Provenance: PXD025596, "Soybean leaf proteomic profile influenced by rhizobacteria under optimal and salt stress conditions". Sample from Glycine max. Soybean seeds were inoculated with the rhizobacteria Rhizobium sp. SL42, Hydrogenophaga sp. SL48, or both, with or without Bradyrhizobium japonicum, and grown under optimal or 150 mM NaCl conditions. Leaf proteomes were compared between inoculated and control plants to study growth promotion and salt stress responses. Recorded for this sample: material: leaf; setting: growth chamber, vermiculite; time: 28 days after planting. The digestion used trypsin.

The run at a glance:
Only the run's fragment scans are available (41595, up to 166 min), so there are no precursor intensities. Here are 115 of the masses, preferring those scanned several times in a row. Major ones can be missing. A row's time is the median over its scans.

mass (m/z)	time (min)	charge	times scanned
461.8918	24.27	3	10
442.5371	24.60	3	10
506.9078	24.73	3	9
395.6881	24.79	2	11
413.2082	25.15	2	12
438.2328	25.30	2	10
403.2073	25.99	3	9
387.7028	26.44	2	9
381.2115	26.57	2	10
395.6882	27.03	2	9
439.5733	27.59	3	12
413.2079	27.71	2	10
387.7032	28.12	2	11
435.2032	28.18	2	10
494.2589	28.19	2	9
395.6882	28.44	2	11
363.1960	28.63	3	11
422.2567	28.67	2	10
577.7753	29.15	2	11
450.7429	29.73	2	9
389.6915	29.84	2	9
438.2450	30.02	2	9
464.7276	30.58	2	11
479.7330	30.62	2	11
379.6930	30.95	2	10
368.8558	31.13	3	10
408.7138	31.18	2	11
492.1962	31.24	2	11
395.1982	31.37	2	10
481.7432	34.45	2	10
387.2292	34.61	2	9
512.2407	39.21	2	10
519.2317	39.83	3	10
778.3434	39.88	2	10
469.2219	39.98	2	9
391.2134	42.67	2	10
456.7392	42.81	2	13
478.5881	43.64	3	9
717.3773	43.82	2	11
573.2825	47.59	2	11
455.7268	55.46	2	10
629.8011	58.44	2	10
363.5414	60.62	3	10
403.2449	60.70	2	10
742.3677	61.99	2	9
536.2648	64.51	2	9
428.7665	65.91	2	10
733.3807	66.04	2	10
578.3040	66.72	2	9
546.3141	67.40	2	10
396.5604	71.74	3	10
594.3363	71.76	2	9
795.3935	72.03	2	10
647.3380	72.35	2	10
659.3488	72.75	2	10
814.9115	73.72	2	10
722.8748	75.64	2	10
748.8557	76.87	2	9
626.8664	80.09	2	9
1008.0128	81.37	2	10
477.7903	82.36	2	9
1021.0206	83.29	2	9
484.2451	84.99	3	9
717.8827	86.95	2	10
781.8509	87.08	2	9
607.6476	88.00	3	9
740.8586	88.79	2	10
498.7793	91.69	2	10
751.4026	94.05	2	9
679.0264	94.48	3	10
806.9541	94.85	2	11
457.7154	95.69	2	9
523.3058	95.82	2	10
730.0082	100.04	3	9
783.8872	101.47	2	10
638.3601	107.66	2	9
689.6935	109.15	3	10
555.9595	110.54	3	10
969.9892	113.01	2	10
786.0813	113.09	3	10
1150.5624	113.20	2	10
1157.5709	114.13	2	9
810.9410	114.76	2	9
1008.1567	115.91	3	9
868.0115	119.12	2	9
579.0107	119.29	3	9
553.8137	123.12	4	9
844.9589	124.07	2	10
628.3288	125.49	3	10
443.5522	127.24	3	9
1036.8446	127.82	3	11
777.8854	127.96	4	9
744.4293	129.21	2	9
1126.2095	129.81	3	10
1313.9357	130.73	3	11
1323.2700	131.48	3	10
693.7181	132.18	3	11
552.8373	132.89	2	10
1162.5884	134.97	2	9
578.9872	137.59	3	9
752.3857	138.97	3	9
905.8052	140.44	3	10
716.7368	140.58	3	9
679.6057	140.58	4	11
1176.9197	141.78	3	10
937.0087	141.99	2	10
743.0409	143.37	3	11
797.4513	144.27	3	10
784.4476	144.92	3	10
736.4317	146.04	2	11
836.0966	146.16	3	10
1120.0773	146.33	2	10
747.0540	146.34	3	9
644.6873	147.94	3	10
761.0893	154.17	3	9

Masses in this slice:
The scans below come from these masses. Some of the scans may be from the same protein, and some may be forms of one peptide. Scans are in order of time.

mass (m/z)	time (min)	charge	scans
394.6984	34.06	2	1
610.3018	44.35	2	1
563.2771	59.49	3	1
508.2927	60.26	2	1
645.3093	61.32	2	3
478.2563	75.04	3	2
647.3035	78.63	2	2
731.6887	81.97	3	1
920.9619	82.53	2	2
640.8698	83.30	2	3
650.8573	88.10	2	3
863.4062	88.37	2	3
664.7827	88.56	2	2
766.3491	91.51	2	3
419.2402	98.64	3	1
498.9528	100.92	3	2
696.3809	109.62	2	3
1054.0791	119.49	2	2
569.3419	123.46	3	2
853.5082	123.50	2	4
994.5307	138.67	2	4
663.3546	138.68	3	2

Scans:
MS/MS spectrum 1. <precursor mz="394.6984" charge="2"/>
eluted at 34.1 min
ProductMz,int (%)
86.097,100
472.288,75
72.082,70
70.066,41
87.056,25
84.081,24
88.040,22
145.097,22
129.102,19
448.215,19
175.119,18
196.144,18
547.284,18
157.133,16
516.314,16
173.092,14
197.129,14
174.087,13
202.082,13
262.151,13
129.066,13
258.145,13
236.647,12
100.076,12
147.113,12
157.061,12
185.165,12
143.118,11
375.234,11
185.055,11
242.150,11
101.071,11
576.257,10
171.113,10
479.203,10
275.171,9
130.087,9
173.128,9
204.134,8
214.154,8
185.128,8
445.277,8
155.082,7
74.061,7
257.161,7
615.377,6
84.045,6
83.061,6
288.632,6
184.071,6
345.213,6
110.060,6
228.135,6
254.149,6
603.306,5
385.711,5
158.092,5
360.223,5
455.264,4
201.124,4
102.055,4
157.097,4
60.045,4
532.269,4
Fragment ions:
60.045: imm. S
70.066: imm. P
86.097: imm. L/I
87.056: a_1
88.040: imm. D
158.092: y_1-NH3
174.087: a_2
175.119: y_1
184.071: b_2-H2O
185.055: b_2-NH3
202.082: b_2
228.135: y_4-NH3²⁺
236.647: y_4²⁺
375.234: y_3
455.264: y_4-NH3
472.288: y_4
Best hit: NSDPSLR
P(correct): 0.90
From: Seed linoleate 9S-lipoxygenase (LOX1.4, P24095)

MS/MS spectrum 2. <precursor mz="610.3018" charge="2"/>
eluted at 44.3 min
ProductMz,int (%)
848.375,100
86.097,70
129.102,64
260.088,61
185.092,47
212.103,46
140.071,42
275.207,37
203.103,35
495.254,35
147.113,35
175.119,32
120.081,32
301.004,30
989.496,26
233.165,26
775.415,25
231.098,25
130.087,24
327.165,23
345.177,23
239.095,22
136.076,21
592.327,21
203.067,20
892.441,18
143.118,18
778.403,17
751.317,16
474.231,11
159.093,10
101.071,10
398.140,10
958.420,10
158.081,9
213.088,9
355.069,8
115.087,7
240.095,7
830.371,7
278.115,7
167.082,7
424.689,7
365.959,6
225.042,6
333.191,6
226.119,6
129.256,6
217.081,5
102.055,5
Fragment ions:
102.055: a_1
129.102: y_1-H2O
130.087: y_1-NH3
147.113: y_1
159.093: imm. W
203.103: a_2
213.088: b_2-H2O
231.098: b_2
275.207: y_2
327.165: internal TDK-H2O
345.177: internal TDK
495.254: y_8²⁺
592.327: y_5
778.403: y_6
830.371: b_7
892.441: y_7
989.496: y_8
Best hit: ETPNWTTDKK
P(correct): 0.99
From: Seed linoleate 9S-lipoxygenase (LOX1.4, P24095)

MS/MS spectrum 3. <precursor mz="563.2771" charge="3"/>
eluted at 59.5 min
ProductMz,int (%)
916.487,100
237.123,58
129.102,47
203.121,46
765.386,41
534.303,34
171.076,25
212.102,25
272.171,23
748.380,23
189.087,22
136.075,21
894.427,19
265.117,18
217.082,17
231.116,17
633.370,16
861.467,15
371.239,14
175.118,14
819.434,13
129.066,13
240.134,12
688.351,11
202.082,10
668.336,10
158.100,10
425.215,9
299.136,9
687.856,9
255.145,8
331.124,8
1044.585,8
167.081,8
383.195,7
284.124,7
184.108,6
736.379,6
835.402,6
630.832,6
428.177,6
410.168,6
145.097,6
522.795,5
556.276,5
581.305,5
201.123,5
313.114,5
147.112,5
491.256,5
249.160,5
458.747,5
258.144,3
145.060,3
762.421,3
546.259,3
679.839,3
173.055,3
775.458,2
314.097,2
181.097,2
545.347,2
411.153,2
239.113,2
Fragment ions:
136.075: imm. Y
175.118: y_1
189.087: a_2
217.082: b_2
255.145: y_2-NH3
272.171: y_2
284.124: internal PGE
299.136: internal PNS
313.114: internal NSE-H2O
331.124: internal NSE
371.239: y_3
383.195: internal PGEV
410.168: b_4-H2O
411.153: b_4-NH3
428.177: b_4
458.747: y_8²⁺
491.256: y_13³⁺
522.795: y_9²⁺
534.303: y_4
546.259: internal PGEVY
556.276: internal PNSEK
630.832: y_11²⁺
633.370: y_5
687.856: y_12²⁺
736.379: y_13²⁺
762.421: y_6
819.434: y_7
916.487: y_8
1044.585: y_9
Best hit: TDPNSEKPGEVYVPR
P(correct): 0.90
From: Seed linoleate 9S-lipoxygenase (LOX1.4, P24095)

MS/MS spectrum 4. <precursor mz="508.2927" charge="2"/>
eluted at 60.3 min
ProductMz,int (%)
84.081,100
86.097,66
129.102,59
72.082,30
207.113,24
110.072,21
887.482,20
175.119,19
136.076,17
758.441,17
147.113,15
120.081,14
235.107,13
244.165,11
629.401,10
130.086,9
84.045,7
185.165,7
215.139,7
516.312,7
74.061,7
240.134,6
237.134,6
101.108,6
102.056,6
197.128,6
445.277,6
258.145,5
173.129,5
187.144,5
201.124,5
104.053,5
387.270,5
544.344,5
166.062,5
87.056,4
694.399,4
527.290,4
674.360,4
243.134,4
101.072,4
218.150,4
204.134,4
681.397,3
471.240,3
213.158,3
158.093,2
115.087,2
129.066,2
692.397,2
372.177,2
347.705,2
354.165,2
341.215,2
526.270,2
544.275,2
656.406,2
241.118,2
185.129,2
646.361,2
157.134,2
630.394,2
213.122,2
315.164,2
Fragment ions:
72.082: imm. V
84.045: imm. E-H2O
84.081: imm. K-NH3
86.097: imm. L/I
101.108: a_1
102.056: imm. E
158.093: y_1-NH3
175.119: y_1
240.134: b_2-H2O
241.118: b_2-NH3
258.145: b_2
315.164: b_5²⁺
354.165: internal EEL-H2O
372.177: internal EEL
387.270: y_3
516.312: y_4
629.401: y_5
758.441: y_6
887.482: y_7
Best hit: KEELEVLR
P(correct): 0.99
From: Seed linoleate 9S-lipoxygenase (LOX1.4, P24095)

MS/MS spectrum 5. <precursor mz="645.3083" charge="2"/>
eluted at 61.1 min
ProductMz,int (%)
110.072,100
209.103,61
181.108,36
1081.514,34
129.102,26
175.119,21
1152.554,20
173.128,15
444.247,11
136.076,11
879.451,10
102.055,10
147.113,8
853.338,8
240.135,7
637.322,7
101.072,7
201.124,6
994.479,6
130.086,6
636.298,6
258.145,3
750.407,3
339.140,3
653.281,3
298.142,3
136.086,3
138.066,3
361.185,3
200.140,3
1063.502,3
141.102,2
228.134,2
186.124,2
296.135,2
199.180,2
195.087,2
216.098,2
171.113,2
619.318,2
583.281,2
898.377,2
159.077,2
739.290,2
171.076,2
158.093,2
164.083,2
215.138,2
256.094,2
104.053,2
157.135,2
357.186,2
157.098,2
Fragment ions:
102.055: imm. E
110.072: imm. H
136.076: imm. Y
158.093: y_1-NH3
159.077: internal AS
171.113: internal LG
175.119: y_1
181.108: a_2
209.103: b_2
296.135: b_3
361.185: y_3
619.318: y_5-H2O
636.298: p-H2O²⁺
637.322: y_5
653.281: b_6
750.407: y_6
879.451: y_7
994.479: y_8
1063.502: y_9-H2O
1081.514: y_9
1152.554: y_10
Best hit: HASDEIYLGER
P(correct): 0.99
From: Seed linoleate 9S-lipoxygenase (LOX1.4, P24095)

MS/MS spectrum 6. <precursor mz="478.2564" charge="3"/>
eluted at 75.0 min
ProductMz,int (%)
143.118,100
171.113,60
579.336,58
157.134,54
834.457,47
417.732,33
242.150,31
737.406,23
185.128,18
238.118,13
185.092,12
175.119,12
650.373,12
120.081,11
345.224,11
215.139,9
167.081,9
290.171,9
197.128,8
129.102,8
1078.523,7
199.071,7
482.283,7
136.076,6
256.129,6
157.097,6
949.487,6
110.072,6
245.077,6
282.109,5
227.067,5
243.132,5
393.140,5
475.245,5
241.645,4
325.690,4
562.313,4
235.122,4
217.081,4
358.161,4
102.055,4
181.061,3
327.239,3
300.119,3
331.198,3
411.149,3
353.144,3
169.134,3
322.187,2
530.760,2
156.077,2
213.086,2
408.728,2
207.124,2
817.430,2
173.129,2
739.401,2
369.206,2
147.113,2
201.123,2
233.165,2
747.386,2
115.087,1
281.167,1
Fragment ions:
102.055: imm. E
110.072: imm. H
143.118: a_2
157.097: internal PS-CO
157.134: internal LA-CO
167.081: internal PS-H2O
171.113: b_2
175.119: y_1
185.092: internal PS
185.128: internal LA
213.086: internal DP
215.139: internal IE-CO
217.081: internal ED-CO
227.067: internal ED-H2O
238.118: internal PSA-H2O
241.645: y_4²⁺
242.150: b_3
243.132: internal IE
245.077: internal ED
256.129: internal PSA
282.109: internal DPS-H2O
290.171: y_5²⁺
300.119: internal DPS
325.690: y_6²⁺
345.224: y_3
358.161: internal IED
369.206: y_7²⁺
408.728: y_8-H2O²⁺
417.732: y_8²⁺
475.245: y_9²⁺
482.283: y_4
530.760: y_10-H2O²⁺
562.313: y_5-NH3
579.336: y_5
650.373: y_6
737.406: y_7
817.430: y_8-NH3
834.457: y_8
949.487: y_9
1078.523: y_10
Best hit: GLAIEDPSAPHGLR
P(correct): 0.99
From: Seed linoleate 9S-lipoxygenase (LOX1.4, P24095)

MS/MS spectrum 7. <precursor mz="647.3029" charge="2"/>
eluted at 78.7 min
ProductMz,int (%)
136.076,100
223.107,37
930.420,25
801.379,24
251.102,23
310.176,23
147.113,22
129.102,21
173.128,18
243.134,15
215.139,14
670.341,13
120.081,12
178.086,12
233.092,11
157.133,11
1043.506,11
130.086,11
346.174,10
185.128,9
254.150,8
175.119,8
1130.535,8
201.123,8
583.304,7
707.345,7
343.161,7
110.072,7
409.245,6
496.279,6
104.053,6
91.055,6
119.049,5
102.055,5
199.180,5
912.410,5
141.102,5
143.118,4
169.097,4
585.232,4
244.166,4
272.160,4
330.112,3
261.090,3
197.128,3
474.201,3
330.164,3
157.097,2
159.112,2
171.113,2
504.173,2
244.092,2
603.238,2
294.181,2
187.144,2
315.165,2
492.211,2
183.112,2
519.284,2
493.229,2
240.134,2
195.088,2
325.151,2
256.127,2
Fragment ions:
102.055: imm. E
104.053: imm. M
129.102: y_1-H2O
130.086: y_1-NH3
136.076: imm. Y
147.113: y_1
173.128: internal SI-CO
183.112: internal SI-H2O
201.123: internal SI
215.139: internal IE-CO
223.107: a_2
233.092: b_2-H2O
243.134: internal IE
251.102: b_2
261.090: internal EM
310.176: y_2
330.164: internal SIE
346.174: b_3-H2O
409.245: y_3
493.229: b_4
496.279: y_4
583.304: y_5
670.341: y_6
801.379: y_7
912.410: y_8-H2O
930.420: y_8
1043.506: y_9
1130.535: y_10
Best hit: YSIEMSSSVYK
P(correct): 0.99
From: Seed linoleate 9S-lipoxygenase (LOX1.4, P24095)

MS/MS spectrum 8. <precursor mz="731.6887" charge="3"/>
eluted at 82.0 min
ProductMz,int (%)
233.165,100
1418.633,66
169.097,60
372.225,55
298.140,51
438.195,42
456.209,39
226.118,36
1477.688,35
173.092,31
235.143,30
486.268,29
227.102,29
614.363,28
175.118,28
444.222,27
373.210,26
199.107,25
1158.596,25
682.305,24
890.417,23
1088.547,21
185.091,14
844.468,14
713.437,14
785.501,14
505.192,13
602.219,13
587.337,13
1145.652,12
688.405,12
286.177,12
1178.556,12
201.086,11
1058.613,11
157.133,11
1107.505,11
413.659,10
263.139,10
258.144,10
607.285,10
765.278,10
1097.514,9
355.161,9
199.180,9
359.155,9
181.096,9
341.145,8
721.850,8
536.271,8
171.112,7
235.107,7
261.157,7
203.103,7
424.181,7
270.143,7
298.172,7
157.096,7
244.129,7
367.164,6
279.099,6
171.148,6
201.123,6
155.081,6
Fragment ions:
233.165: a_2
258.144: y_2-NH3
261.157: b_2
298.140: internal PAE
355.161: internal PAEG
359.155: internal AEGT
372.225: y_3
456.209: internal PAEGT
486.268: y_4
505.192: internal PEYD
536.271: y_9-NH3²⁺
614.363: y_5
682.305: y_11-NH3²⁺
713.437: y_6
765.278: internal PEYDEM
844.468: y_7
1088.547: y_9
1477.688: y_12
Best hit: FIPAEGTPEYDEMVKNPQK
P(correct): 0.90
From: Seed linoleate 9S-lipoxygenase (LOX1.4, P24095)

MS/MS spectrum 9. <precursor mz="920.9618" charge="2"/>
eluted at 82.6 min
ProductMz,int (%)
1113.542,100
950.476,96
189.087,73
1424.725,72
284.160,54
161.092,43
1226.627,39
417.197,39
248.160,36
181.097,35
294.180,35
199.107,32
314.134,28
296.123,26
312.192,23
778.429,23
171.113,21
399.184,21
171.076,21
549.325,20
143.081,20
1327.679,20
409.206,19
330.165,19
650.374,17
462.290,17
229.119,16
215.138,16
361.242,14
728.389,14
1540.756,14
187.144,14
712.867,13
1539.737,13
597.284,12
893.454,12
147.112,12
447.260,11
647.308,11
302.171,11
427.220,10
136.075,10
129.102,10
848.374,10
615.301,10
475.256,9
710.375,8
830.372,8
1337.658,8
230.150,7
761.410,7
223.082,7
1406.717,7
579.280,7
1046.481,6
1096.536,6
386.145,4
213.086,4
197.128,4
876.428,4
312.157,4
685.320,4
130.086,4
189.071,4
Fragment ions:
129.102: y_1-H2O
130.086: y_1-NH3
136.075: imm. Y
147.112: y_1
161.092: a_2
171.076: b_2-H2O
171.113: internal PT-CO
181.097: internal PT-H2O
187.144: internal TL-CO
189.087: b_2
197.128: internal TL-H2O
199.107: internal PT
213.086: internal DP
215.138: internal TL
229.119: internal LD
230.150: y_2-H2O
248.160: y_2
284.160: b_3-H2O
294.180: internal PTL-H2O
296.123: internal DPT-H2O
302.171: b_3
312.157: internal TLD-H2O
312.192: internal PTL
314.134: internal DPT
330.165: internal TLD
361.242: y_3
399.184: b_4-H2O
417.197: b_4
427.220: internal TLDP
462.290: y_4
475.256: internal PTLY
549.325: y_5
597.284: b_6-H2O
615.301: b_6
650.374: y_6
710.375: b_7-H2O
712.867: y_13²⁺
728.389: b_7
761.410: y_7-NH3
778.429: y_7
876.428: y_8-NH3
893.454: y_8
950.476: y_9
1113.542: y_10
1226.627: y_11
1327.679: y_12
1406.717: y_13-H2O
1424.725: y_13
1539.737: y_14
Best hit: STLDPTLYGDQTSTITK
P(correct): 0.99
From: Seed linoleate 9S-lipoxygenase (LOX1.4, P24095)

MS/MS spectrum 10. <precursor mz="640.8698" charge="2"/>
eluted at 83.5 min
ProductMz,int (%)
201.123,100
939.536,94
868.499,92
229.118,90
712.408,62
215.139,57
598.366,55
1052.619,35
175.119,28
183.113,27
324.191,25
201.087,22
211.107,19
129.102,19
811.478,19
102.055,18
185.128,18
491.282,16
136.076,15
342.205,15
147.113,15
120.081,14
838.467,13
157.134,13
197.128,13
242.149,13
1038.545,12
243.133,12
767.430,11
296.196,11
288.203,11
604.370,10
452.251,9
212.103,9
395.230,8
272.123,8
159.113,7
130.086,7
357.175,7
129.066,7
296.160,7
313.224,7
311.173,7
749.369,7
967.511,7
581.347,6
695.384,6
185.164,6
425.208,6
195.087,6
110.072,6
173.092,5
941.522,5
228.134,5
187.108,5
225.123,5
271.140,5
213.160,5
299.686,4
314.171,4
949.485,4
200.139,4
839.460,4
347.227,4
Fragment ions:
102.055: a_1
129.066: internal AG
157.134: internal IA-CO
175.119: y_1
185.128: internal IA
185.164: internal VI-CO
201.123: a_2
211.107: b_2-H2O
212.103: internal NP
213.160: internal VI
228.134: internal AGV
229.118: b_2
242.149: internal IAG
271.140: internal GVN
288.203: y_2
311.173: internal VNP
324.191: b_3-H2O
342.205: b_3
395.230: b_4-H2O
452.251: b_5-H2O
598.366: y_5
695.384: y_6-NH3
712.408: y_6
811.478: y_7
868.499: y_8
939.536: y_9
1052.619: y_10
Best hit: EVIAGVNPNVIR
P(correct): 0.99
From: Seed linoleate 9S-lipoxygenase (LOX1.4, P24095)

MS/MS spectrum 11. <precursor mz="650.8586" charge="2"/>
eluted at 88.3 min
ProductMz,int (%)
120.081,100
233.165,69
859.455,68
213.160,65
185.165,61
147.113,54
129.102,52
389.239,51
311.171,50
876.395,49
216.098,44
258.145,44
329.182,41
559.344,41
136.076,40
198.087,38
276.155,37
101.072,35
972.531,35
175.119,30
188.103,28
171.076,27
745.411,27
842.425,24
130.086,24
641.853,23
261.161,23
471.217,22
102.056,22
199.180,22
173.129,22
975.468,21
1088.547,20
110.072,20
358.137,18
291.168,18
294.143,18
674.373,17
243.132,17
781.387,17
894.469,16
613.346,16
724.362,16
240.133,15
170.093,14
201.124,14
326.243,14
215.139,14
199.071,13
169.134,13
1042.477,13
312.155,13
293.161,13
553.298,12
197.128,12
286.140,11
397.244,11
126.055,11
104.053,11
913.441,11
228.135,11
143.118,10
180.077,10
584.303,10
Fragment ions:
101.072: a_1
102.056: imm. E
129.102: y_1-H2O
130.086: y_1-NH3
147.113: y_1
173.129: internal SL-CO
188.103: a_2
198.087: b_2-H2O
199.071: b_2-NH3
201.124: internal SL
215.139: internal IE-CO
216.098: b_2
228.135: internal IN
243.132: internal IE
258.145: y_2-H2O
276.155: y_2
286.140: internal DGI
311.171: b_3-H2O
312.155: b_3-NH3
329.182: b_3
358.137: internal NADG
389.239: y_3
559.344: y_5
641.853: p-H2O²⁺
674.373: y_6
724.362: b_7-H2O
745.411: y_7
781.387: b_8-H2O
842.425: y_8-NH3
859.455: y_8
894.469: b_9-H2O
972.531: y_9
Best hit: QSLINADGIIEK
P(correct): 0.99
From: Seed linoleate 9S-lipoxygenase (LOX1.4, P24095) (or a close relative)

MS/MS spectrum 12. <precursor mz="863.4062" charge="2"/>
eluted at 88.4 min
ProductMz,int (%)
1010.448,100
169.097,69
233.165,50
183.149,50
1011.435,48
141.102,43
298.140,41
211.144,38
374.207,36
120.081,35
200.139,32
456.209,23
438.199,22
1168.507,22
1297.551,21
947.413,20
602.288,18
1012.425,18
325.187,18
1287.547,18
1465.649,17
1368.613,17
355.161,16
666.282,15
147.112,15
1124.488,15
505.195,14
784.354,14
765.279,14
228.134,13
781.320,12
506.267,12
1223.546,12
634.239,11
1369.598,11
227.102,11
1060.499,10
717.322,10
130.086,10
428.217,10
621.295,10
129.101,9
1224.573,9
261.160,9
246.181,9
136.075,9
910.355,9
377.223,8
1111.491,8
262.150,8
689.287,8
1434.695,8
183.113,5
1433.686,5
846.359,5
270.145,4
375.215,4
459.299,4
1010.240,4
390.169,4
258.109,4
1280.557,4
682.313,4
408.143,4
Compared with scan 8, the neutral mass is about 467.25 Da lighter. Shared peaks include scan 8's b_2. Shifted by that mass: that scan's y_5 to 147.112 (y_1 here), y_7 to 377.223 (y_3 here), y_9 to 621.295 (y_5 here), y_12 to 1010.448 (y_8 here).
Fragment ions:
120.081: imm. F
129.101: y_1-H2O
130.086: y_1-NH3
136.075: imm. Y
147.112: y_1
233.165: a_2
246.181: y_2
258.109: internal AEG
261.160: b_2
298.140: internal PAE
355.161: internal PAEG
377.223: y_3
456.209: internal PAEGT
505.195: internal PEYD
506.267: y_4
621.295: y_5
634.239: internal PEYDE
765.279: internal PEYDEM
784.354: y_6
1010.448: y_8
1111.491: y_9
1168.507: y_10
1280.557: y_11-NH3
1297.551: y_11
1368.613: y_12
1465.649: y_13
Best hit: FIPAEGTPEYDEMVK
P(correct): 0.99
From: Seed linoleate 9S-lipoxygenase (LOX1.4, P24095)

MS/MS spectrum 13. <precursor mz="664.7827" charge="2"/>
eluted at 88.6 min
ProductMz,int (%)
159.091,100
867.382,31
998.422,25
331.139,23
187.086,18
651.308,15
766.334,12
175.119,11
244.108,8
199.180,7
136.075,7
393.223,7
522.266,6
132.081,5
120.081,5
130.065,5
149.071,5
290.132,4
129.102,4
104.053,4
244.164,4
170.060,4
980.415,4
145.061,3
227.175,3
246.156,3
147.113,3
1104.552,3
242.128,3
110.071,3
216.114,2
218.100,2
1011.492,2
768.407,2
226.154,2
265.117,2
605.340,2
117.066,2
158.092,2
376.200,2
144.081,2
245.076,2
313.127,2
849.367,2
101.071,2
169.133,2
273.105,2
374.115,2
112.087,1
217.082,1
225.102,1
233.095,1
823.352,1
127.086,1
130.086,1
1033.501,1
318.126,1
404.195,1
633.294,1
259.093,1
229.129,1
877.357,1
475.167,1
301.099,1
Fragment ions:
104.053: imm. M
112.087: imm. R-NH3
117.066: a_2
120.081: imm. F
145.061: b_2
158.092: y_1-NH3
159.091: imm. W
175.119: y_1
216.114: internal GW-CO
217.082: internal TD
229.129: y_2-NH3
233.095: internal MT
244.108: internal GW
245.076: internal DE
246.156: y_2
259.093: internal EE
290.132: internal WM-CO
313.127: b_3-H2O
318.126: internal WM
331.139: b_3
374.115: internal DEE
376.200: y_3-NH3
393.223: y_3
475.167: internal TDEE
522.266: y_4
633.294: y_5-H2O
651.308: y_5
766.334: y_6
849.367: y_7-H2O
867.382: y_7
980.415: y_8-H2O
998.422: y_8
Best hit: SGWMTDEEFAR
P(correct): 0.99
From: Seed linoleate 9S-lipoxygenase (LOX1.4, P24095)

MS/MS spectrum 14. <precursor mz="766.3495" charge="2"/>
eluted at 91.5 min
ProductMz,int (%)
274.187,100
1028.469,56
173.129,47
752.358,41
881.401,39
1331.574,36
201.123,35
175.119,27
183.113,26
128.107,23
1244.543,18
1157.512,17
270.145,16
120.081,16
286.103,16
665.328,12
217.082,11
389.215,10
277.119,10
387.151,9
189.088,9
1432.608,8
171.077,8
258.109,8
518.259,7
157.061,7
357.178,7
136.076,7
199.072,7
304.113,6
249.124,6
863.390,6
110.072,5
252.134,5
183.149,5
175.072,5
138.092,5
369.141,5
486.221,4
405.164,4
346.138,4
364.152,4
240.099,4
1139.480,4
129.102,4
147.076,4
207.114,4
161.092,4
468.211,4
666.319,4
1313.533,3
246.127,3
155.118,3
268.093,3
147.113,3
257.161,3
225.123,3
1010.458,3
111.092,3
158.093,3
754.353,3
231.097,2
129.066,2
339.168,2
Fragment ions:
120.081: imm. F
147.076: internal SS-CO
157.061: internal SS-H2O
158.093: y_1-NH3
161.092: internal TS-CO
171.077: internal TS-H2O
173.129: a_2
175.072: internal SS
175.119: y_1
183.113: b_2-H2O
189.088: internal TS
199.072: internal SE-H2O
201.123: b_2
217.082: internal SE
249.124: internal EF-CO
257.161: y_2-NH3
270.145: b_3-H2O
274.187: y_2
277.119: internal EF
286.103: internal SSE-H2O
304.113: internal SSE
346.138: internal SEF-H2O
357.178: b_4-H2O
364.152: internal SEF
389.215: y_3
405.164: internal TSSE
486.221: b_5-H2O
518.259: y_4
665.328: y_5
752.358: y_6
863.390: y_7-H2O
881.401: y_7
1010.458: y_8-H2O
1028.469: y_8
1157.512: y_9
1244.543: y_10
1331.574: y_11
Best hit: VTSSEFESFEDVR
P(correct): 0.99
From: Seed linoleate 9S-lipoxygenase (LOX1.4, P24095)

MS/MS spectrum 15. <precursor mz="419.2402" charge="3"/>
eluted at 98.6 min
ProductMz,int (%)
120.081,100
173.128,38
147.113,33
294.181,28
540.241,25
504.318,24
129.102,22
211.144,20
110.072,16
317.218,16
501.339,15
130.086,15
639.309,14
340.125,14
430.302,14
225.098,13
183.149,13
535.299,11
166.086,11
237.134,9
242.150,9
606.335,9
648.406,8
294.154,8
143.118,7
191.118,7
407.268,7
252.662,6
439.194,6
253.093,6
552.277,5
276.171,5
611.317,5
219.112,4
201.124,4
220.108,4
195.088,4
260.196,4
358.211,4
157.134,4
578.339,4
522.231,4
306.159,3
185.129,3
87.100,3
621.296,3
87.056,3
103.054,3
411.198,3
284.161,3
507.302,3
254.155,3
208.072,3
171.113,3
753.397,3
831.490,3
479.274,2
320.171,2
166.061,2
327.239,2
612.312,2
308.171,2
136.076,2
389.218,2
Fragment ions:
110.072: imm. H
120.081: imm. F
129.102: y_1-H2O
130.086: y_1-NH3
147.113: y_1
173.128: a_2
183.149: internal IP-CO
201.124: b_2
211.144: internal IP
225.098: internal SH
252.662: y_4²⁺
253.093: internal HD
276.171: y_2-H2O
294.181: y_2
340.125: internal SHD
358.211: internal PLF
407.268: y_3
439.194: internal SHDV
504.318: y_4
522.231: b_5-H2O
540.241: b_5
611.317: a_6
621.296: b_6-H2O
639.309: b_6
831.490: y_7
Best hit: SLSHDVIPLFK
P(correct): 0.99
From: Seed linoleate 9S-lipoxygenase (LOX1.4, P24095)
Apparently also in the isolation window: VHGLAGAFALGIK, charge 3, m/z 418.58; its peaks: b_2 237.134, y_2 260.196, b_3 294.154, y_3 317.218, y_4 430.302, y_5 501.339, b_6 535.299, b_7 606.335, y_6 648.406

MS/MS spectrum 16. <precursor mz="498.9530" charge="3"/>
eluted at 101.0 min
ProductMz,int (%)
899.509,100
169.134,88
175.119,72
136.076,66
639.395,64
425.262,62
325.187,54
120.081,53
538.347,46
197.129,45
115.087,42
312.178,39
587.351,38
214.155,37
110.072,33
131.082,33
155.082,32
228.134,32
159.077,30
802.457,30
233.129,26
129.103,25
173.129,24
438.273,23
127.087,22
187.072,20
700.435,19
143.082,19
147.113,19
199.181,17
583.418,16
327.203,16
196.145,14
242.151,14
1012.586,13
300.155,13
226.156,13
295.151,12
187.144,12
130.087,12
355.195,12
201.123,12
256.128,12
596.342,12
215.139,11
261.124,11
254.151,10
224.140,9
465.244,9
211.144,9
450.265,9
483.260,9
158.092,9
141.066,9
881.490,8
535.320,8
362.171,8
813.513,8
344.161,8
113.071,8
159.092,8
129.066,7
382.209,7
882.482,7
Fragment ions:
110.072: imm. H
127.087: internal GP-CO
131.082: a_2
136.076: imm. Y
141.066: b_2-H2O
155.082: internal GP
158.092: y_1-NH3
159.077: b_2
169.134: internal PV-CO
175.119: y_1
187.144: internal TL-CO
197.129: internal PV
211.144: internal LP
214.155: internal QL-CO
215.139: internal TL
228.134: a_3
233.129: internal PY-CO
242.151: internal QL
254.151: internal GPV
256.128: b_3
261.124: internal PY
295.151: y_2-NH3
312.178: y_2
325.187: internal PVQ
327.203: a_4
344.161: internal PYT-H2O
355.195: b_4
362.171: internal PYT
382.209: internal GPVQ
425.262: y_3
438.273: internal PVQL
465.244: b_5-H2O
483.260: b_5
538.347: y_4
596.342: b_6
639.395: y_5
802.457: y_6
882.482: y_7-NH3
899.509: y_7
1012.586: y_8
Best hit: TGPVQLPYTLLHR
P(correct): 0.99
From: Seed linoleate 9S-lipoxygenase (LOX1.4, P24095)

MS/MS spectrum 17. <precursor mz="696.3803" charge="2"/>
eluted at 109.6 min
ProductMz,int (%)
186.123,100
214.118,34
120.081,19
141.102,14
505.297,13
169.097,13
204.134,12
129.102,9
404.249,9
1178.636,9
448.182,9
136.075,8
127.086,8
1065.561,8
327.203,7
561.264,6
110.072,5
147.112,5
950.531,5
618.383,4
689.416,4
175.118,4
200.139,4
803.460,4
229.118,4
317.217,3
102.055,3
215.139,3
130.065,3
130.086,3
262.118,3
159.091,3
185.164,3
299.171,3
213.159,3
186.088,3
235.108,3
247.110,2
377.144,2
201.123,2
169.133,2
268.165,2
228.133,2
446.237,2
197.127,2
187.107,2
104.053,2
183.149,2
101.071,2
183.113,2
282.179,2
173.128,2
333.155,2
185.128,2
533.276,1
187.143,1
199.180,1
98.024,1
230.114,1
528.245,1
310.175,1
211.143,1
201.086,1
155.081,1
Fragment ions:
120.081: imm. F
129.102: y_1-H2O
130.086: y_1-NH3
147.112: y_1
173.128: internal SI-CO
183.113: internal SI-H2O
185.128: internal AI
185.164: internal VL-CO
186.088: internal NA
186.123: a_2
187.107: y_2-NH3
187.143: internal IT-CO
197.127: internal IT-H2O
201.123: internal SI
204.134: y_2
213.159: internal VL
214.118: b_2
215.139: internal IT
229.118: internal LD
262.118: internal FN
299.171: internal NAI
310.175: b_3-NH3
317.217: y_3
327.203: b_3
333.155: internal FNA
377.144: internal DFN
404.249: y_4
446.237: internal FNAI
448.182: internal DFNA
505.297: y_5
533.276: y_10²⁺
618.383: y_6
689.416: y_7
803.460: y_8
950.531: y_9
1065.561: y_10
1178.636: y_11
Best hit: NVLDFNAITSIGK
P(correct): 0.99
From: Seed linoleate 9S-lipoxygenase (LOX1.4, P24095)

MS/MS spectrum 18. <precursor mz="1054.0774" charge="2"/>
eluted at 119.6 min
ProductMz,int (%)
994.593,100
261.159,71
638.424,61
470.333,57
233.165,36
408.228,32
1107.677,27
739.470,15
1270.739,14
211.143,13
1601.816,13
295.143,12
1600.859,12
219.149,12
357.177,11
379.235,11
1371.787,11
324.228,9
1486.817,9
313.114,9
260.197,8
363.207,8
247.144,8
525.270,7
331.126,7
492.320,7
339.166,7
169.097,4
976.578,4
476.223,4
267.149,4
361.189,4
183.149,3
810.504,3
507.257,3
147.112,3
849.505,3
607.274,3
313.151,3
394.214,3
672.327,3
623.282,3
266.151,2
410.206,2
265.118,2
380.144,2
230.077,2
Fragment ions:
147.112: y_1
169.097: internal PA
183.149: internal LP-CO
211.143: internal LP
219.149: internal FV-CO
230.077: internal ND
233.165: a_2
247.144: internal FV
260.197: y_2
261.159: b_2
265.118: internal TY
266.151: internal PAP
267.149: internal FF-CO
295.143: internal FF
313.114: internal NDT-H2O
324.228: internal PLL
331.126: internal NDT
357.177: internal PSAT
361.189: internal FVN
379.235: internal PAPL
380.144: internal DTY
394.214: internal FFV
408.228: b_3
470.333: y_4
492.320: internal PAPLL
525.270: internal PSATPA
638.424: y_6
739.470: y_7
810.504: y_8
976.578: y_10-H2O
994.593: y_10
1107.677: y_11
1270.739: y_12
1371.787: y_13
1486.817: y_14
1600.859: y_15
Best hit: IFFVNDTYLPSATPAPLLK
P(correct): 0.99
From: Seed linoleate 9S-lipoxygenase (LOX1.4, P24095)

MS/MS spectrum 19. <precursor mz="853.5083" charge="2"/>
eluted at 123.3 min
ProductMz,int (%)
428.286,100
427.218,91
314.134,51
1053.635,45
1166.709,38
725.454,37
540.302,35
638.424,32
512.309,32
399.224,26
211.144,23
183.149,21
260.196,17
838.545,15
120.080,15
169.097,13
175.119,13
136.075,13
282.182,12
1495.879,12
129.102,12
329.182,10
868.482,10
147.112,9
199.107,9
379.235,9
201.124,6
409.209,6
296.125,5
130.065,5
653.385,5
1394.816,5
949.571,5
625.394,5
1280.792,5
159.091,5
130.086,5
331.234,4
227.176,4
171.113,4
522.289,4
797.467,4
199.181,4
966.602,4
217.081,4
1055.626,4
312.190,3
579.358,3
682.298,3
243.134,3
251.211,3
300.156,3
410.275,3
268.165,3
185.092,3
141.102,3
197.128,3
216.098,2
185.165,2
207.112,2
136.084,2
Fragment ions:
129.102: y_1-H2O
130.086: y_1-NH3
141.102: internal PA-CO
147.112: y_1
169.097: internal PA
171.113: internal PT-CO
183.149: a_2
185.092: internal SP
199.107: internal PT
199.181: internal IL-CO
201.124: internal LS
211.144: b_2
216.098: internal SQ
217.081: internal TD
227.176: internal IL
260.196: y_2
282.182: internal LPA
296.125: internal PTD-H2O
312.190: b_3
314.134: internal PTD
329.182: internal LSQ
331.234: y_3
379.235: internal PLPA
399.224: a_4
409.209: b_4-H2O
410.275: y_4-H2O
427.218: b_4
428.286: y_4
512.309: a_5
522.289: b_5-H2O
540.302: b_5
625.394: a_6
638.424: y_6
653.385: b_6
725.454: y_7
838.545: y_8
868.482: b_8
949.571: y_9-NH3
966.602: y_9
1053.635: y_10
1166.709: y_11
1394.816: y_13
1495.879: y_14
Best hit: LPTDILSQISPLPALK
P(correct): 0.99
From: Seed linoleate 9S-lipoxygenase (LOX1.4, P24095)

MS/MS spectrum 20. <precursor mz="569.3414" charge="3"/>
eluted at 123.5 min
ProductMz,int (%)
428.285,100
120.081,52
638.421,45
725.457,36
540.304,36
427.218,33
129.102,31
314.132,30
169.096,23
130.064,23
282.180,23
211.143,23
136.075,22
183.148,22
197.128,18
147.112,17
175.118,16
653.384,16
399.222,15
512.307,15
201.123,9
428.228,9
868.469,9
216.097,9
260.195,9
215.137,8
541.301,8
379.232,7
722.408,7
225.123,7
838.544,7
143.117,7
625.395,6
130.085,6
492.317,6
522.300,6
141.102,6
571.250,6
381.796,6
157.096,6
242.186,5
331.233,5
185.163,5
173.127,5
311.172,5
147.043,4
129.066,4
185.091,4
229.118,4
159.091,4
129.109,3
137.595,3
Same neutral mass as scan 19, at another charge and at about the same time. Recurring here: scan 19's b_8, y_1, y_2, y_3, y_4, y_6, y_7 and y_8.
Fragment ions:
129.102: y_1-H2O
130.085: y_1-NH3
141.102: internal PA-CO
147.112: y_1
157.096: internal SP-CO
169.096: internal PA
173.127: internal LS-CO
183.148: a_2
185.091: internal SP
201.123: internal LS
211.143: b_2
216.097: internal SQ
229.118: internal DI
242.186: y_2-H2O
260.195: y_2
282.180: internal LPA
314.132: internal PTD
331.233: y_3
379.232: internal PLPA
399.222: a_4
427.218: b_4
428.285: y_4
492.317: internal PLPAL
512.307: a_5
540.304: b_5
638.421: y_6
653.384: b_6
722.408: b_7-H2O
725.457: y_7
838.544: y_8
868.469: b_8
Best hit: LPTDILSQISPLPALK
P(correct): 0.99
From: Seed linoleate 9S-lipoxygenase (LOX1.4, P24095)

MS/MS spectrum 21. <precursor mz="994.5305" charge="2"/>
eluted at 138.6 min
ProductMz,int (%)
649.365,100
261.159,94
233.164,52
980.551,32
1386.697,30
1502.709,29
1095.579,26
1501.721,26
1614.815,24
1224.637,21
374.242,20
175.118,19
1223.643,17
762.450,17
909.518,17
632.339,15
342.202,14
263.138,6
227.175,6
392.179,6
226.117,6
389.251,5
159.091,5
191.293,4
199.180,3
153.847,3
Fragment ions:
175.118: y_1
199.180: internal IL-CO
227.175: internal IL
233.164: a_2
261.159: b_2
342.202: internal ILD
374.242: b_3
389.251: y_3
392.179: internal LDY
632.339: y_5-NH3
649.365: y_5
762.450: y_6
909.518: y_7
980.551: y_8
1095.579: y_9
1223.643: y_10
1224.637: y_10 M+1
1386.697: y_11
1501.721: y_12
1614.815: y_13
Best hit: LFILDYQDAFIPYLTR
P(correct): 0.99
From: Seed linoleate 9S-lipoxygenase (LOX1.4, P24095)

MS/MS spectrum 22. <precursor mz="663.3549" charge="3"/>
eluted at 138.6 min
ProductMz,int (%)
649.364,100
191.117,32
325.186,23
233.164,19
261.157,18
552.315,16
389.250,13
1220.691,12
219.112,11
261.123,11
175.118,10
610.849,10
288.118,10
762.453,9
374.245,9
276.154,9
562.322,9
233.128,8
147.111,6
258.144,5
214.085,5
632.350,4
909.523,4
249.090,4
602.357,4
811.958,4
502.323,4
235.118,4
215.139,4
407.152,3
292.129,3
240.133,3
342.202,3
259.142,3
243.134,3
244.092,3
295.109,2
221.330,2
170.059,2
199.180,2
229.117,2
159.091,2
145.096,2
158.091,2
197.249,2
Same neutral mass as scan 21, in a different charge state and at about the same time. Recurring here: scan 21's b_2, b_3, y_1, y_3, y_5, y_6 and y_7.
Fragment ions:
158.091: y_1-NH3
175.118: y_1
191.117: internal AF-CO
215.139: internal LT
219.112: internal AF
229.117: internal LD
233.128: internal PY-CO
233.164: a_2
244.092: internal QD
259.142: y_2-NH3
261.123: internal PY
261.157: b_2
292.129: internal YQ
325.186: y_5²⁺
342.202: internal ILD
374.245: b_3
389.250: y_3
552.315: y_4
602.357: b_5
632.350: y_5-NH3
649.364: y_5
762.453: y_6
909.523: y_7
Best hit: LFILDYQDAFIPYLTR
P(correct): 0.99
From: Seed linoleate 9S-lipoxygenase (LOX1.4, P24095)

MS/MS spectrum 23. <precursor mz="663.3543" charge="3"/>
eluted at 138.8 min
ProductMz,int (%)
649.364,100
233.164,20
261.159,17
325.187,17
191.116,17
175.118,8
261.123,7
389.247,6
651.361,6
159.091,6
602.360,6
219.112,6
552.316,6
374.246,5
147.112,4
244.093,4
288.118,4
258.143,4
The same precursor as scan 22 and at about the same time. Recurring here: scan 22's b_2, b_3, b_5, y_1, y_3, y_4, y_5 and y_5²⁺.
Fragment ions:
175.118: y_1
191.116: internal AF-CO
219.112: internal AF
233.164: a_2
244.093: internal QD
261.123: internal PY
261.159: b_2
325.187: y_5²⁺
374.246: b_3
389.247: y_3
552.316: y_4
602.360: b_5
649.364: y_5
Best hit: LFILDYQDAFIPYLTR
P(correct): 0.90
From: Seed linoleate 9S-lipoxygenase (LOX1.4, P24095)

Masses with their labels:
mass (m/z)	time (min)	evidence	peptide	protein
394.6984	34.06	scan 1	NSDPSLR	LOX1.4
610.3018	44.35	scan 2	ETPNWTTDKK	LOX1.4
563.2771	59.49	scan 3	TDPNSEKPGEVYVPR	LOX1.4
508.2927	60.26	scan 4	KEELEVLR	LOX1.4
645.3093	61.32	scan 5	HASDEIYLGER	LOX1.4
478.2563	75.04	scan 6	GLAIEDPSAPHGLR	LOX1.4
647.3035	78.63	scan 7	YSIEMSSSVYK	LOX1.4
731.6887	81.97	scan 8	FIPAEGTPEYDEMVKNPQK	LOX1.4
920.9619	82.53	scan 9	STLDPTLYGDQTSTITK	LOX1.4
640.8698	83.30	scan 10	EVIAGVNPNVIR	LOX1.4
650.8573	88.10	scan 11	QSLINADGIIEK	LOX1.4 (or a close relative)
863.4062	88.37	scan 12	FIPAEGTPEYDEMVK	LOX1.4
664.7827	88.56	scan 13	SGWMTDEEFAR	LOX1.4
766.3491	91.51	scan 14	VTSSEFESFEDVR	LOX1.4
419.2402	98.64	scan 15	SLSHDVIPLFK	LOX1.4
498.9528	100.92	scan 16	TGPVQLPYTLLHR	LOX1.4
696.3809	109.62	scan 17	NVLDFNAITSIGK	LOX1.4
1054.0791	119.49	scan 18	IFFVNDTYLPSATPAPLLK	LOX1.4
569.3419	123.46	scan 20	LPTDILSQISPLPALK	LOX1.4
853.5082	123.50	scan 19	LPTDILSQISPLPALK	LOX1.4
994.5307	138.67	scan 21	LFILDYQDAFIPYLTR	LOX1.4
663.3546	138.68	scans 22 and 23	LFILDYQDAFIPYLTR	LOX1.4

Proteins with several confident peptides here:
- Scans 1, 2, 3, 4, 5, 6, 7, 8, 9, 10, 11, 12, 13, 14, 15, 16, 17, 18, 19, 20, 21, 22 and 23: 20 peptides of Seed linoleate 9S-lipoxygenase (LOX1.4, P24095). These scans cover residues 21-33, 168-186, 189-196, 251-265, 284-294, 302-314, 323-338, 362-384, 393-409, 430-445, 570-581, 588-598, 615-628, 740-758, 783-803, 826-832 and 835-847 of its 864 residues. 1 of the peptides could also come from a close relative.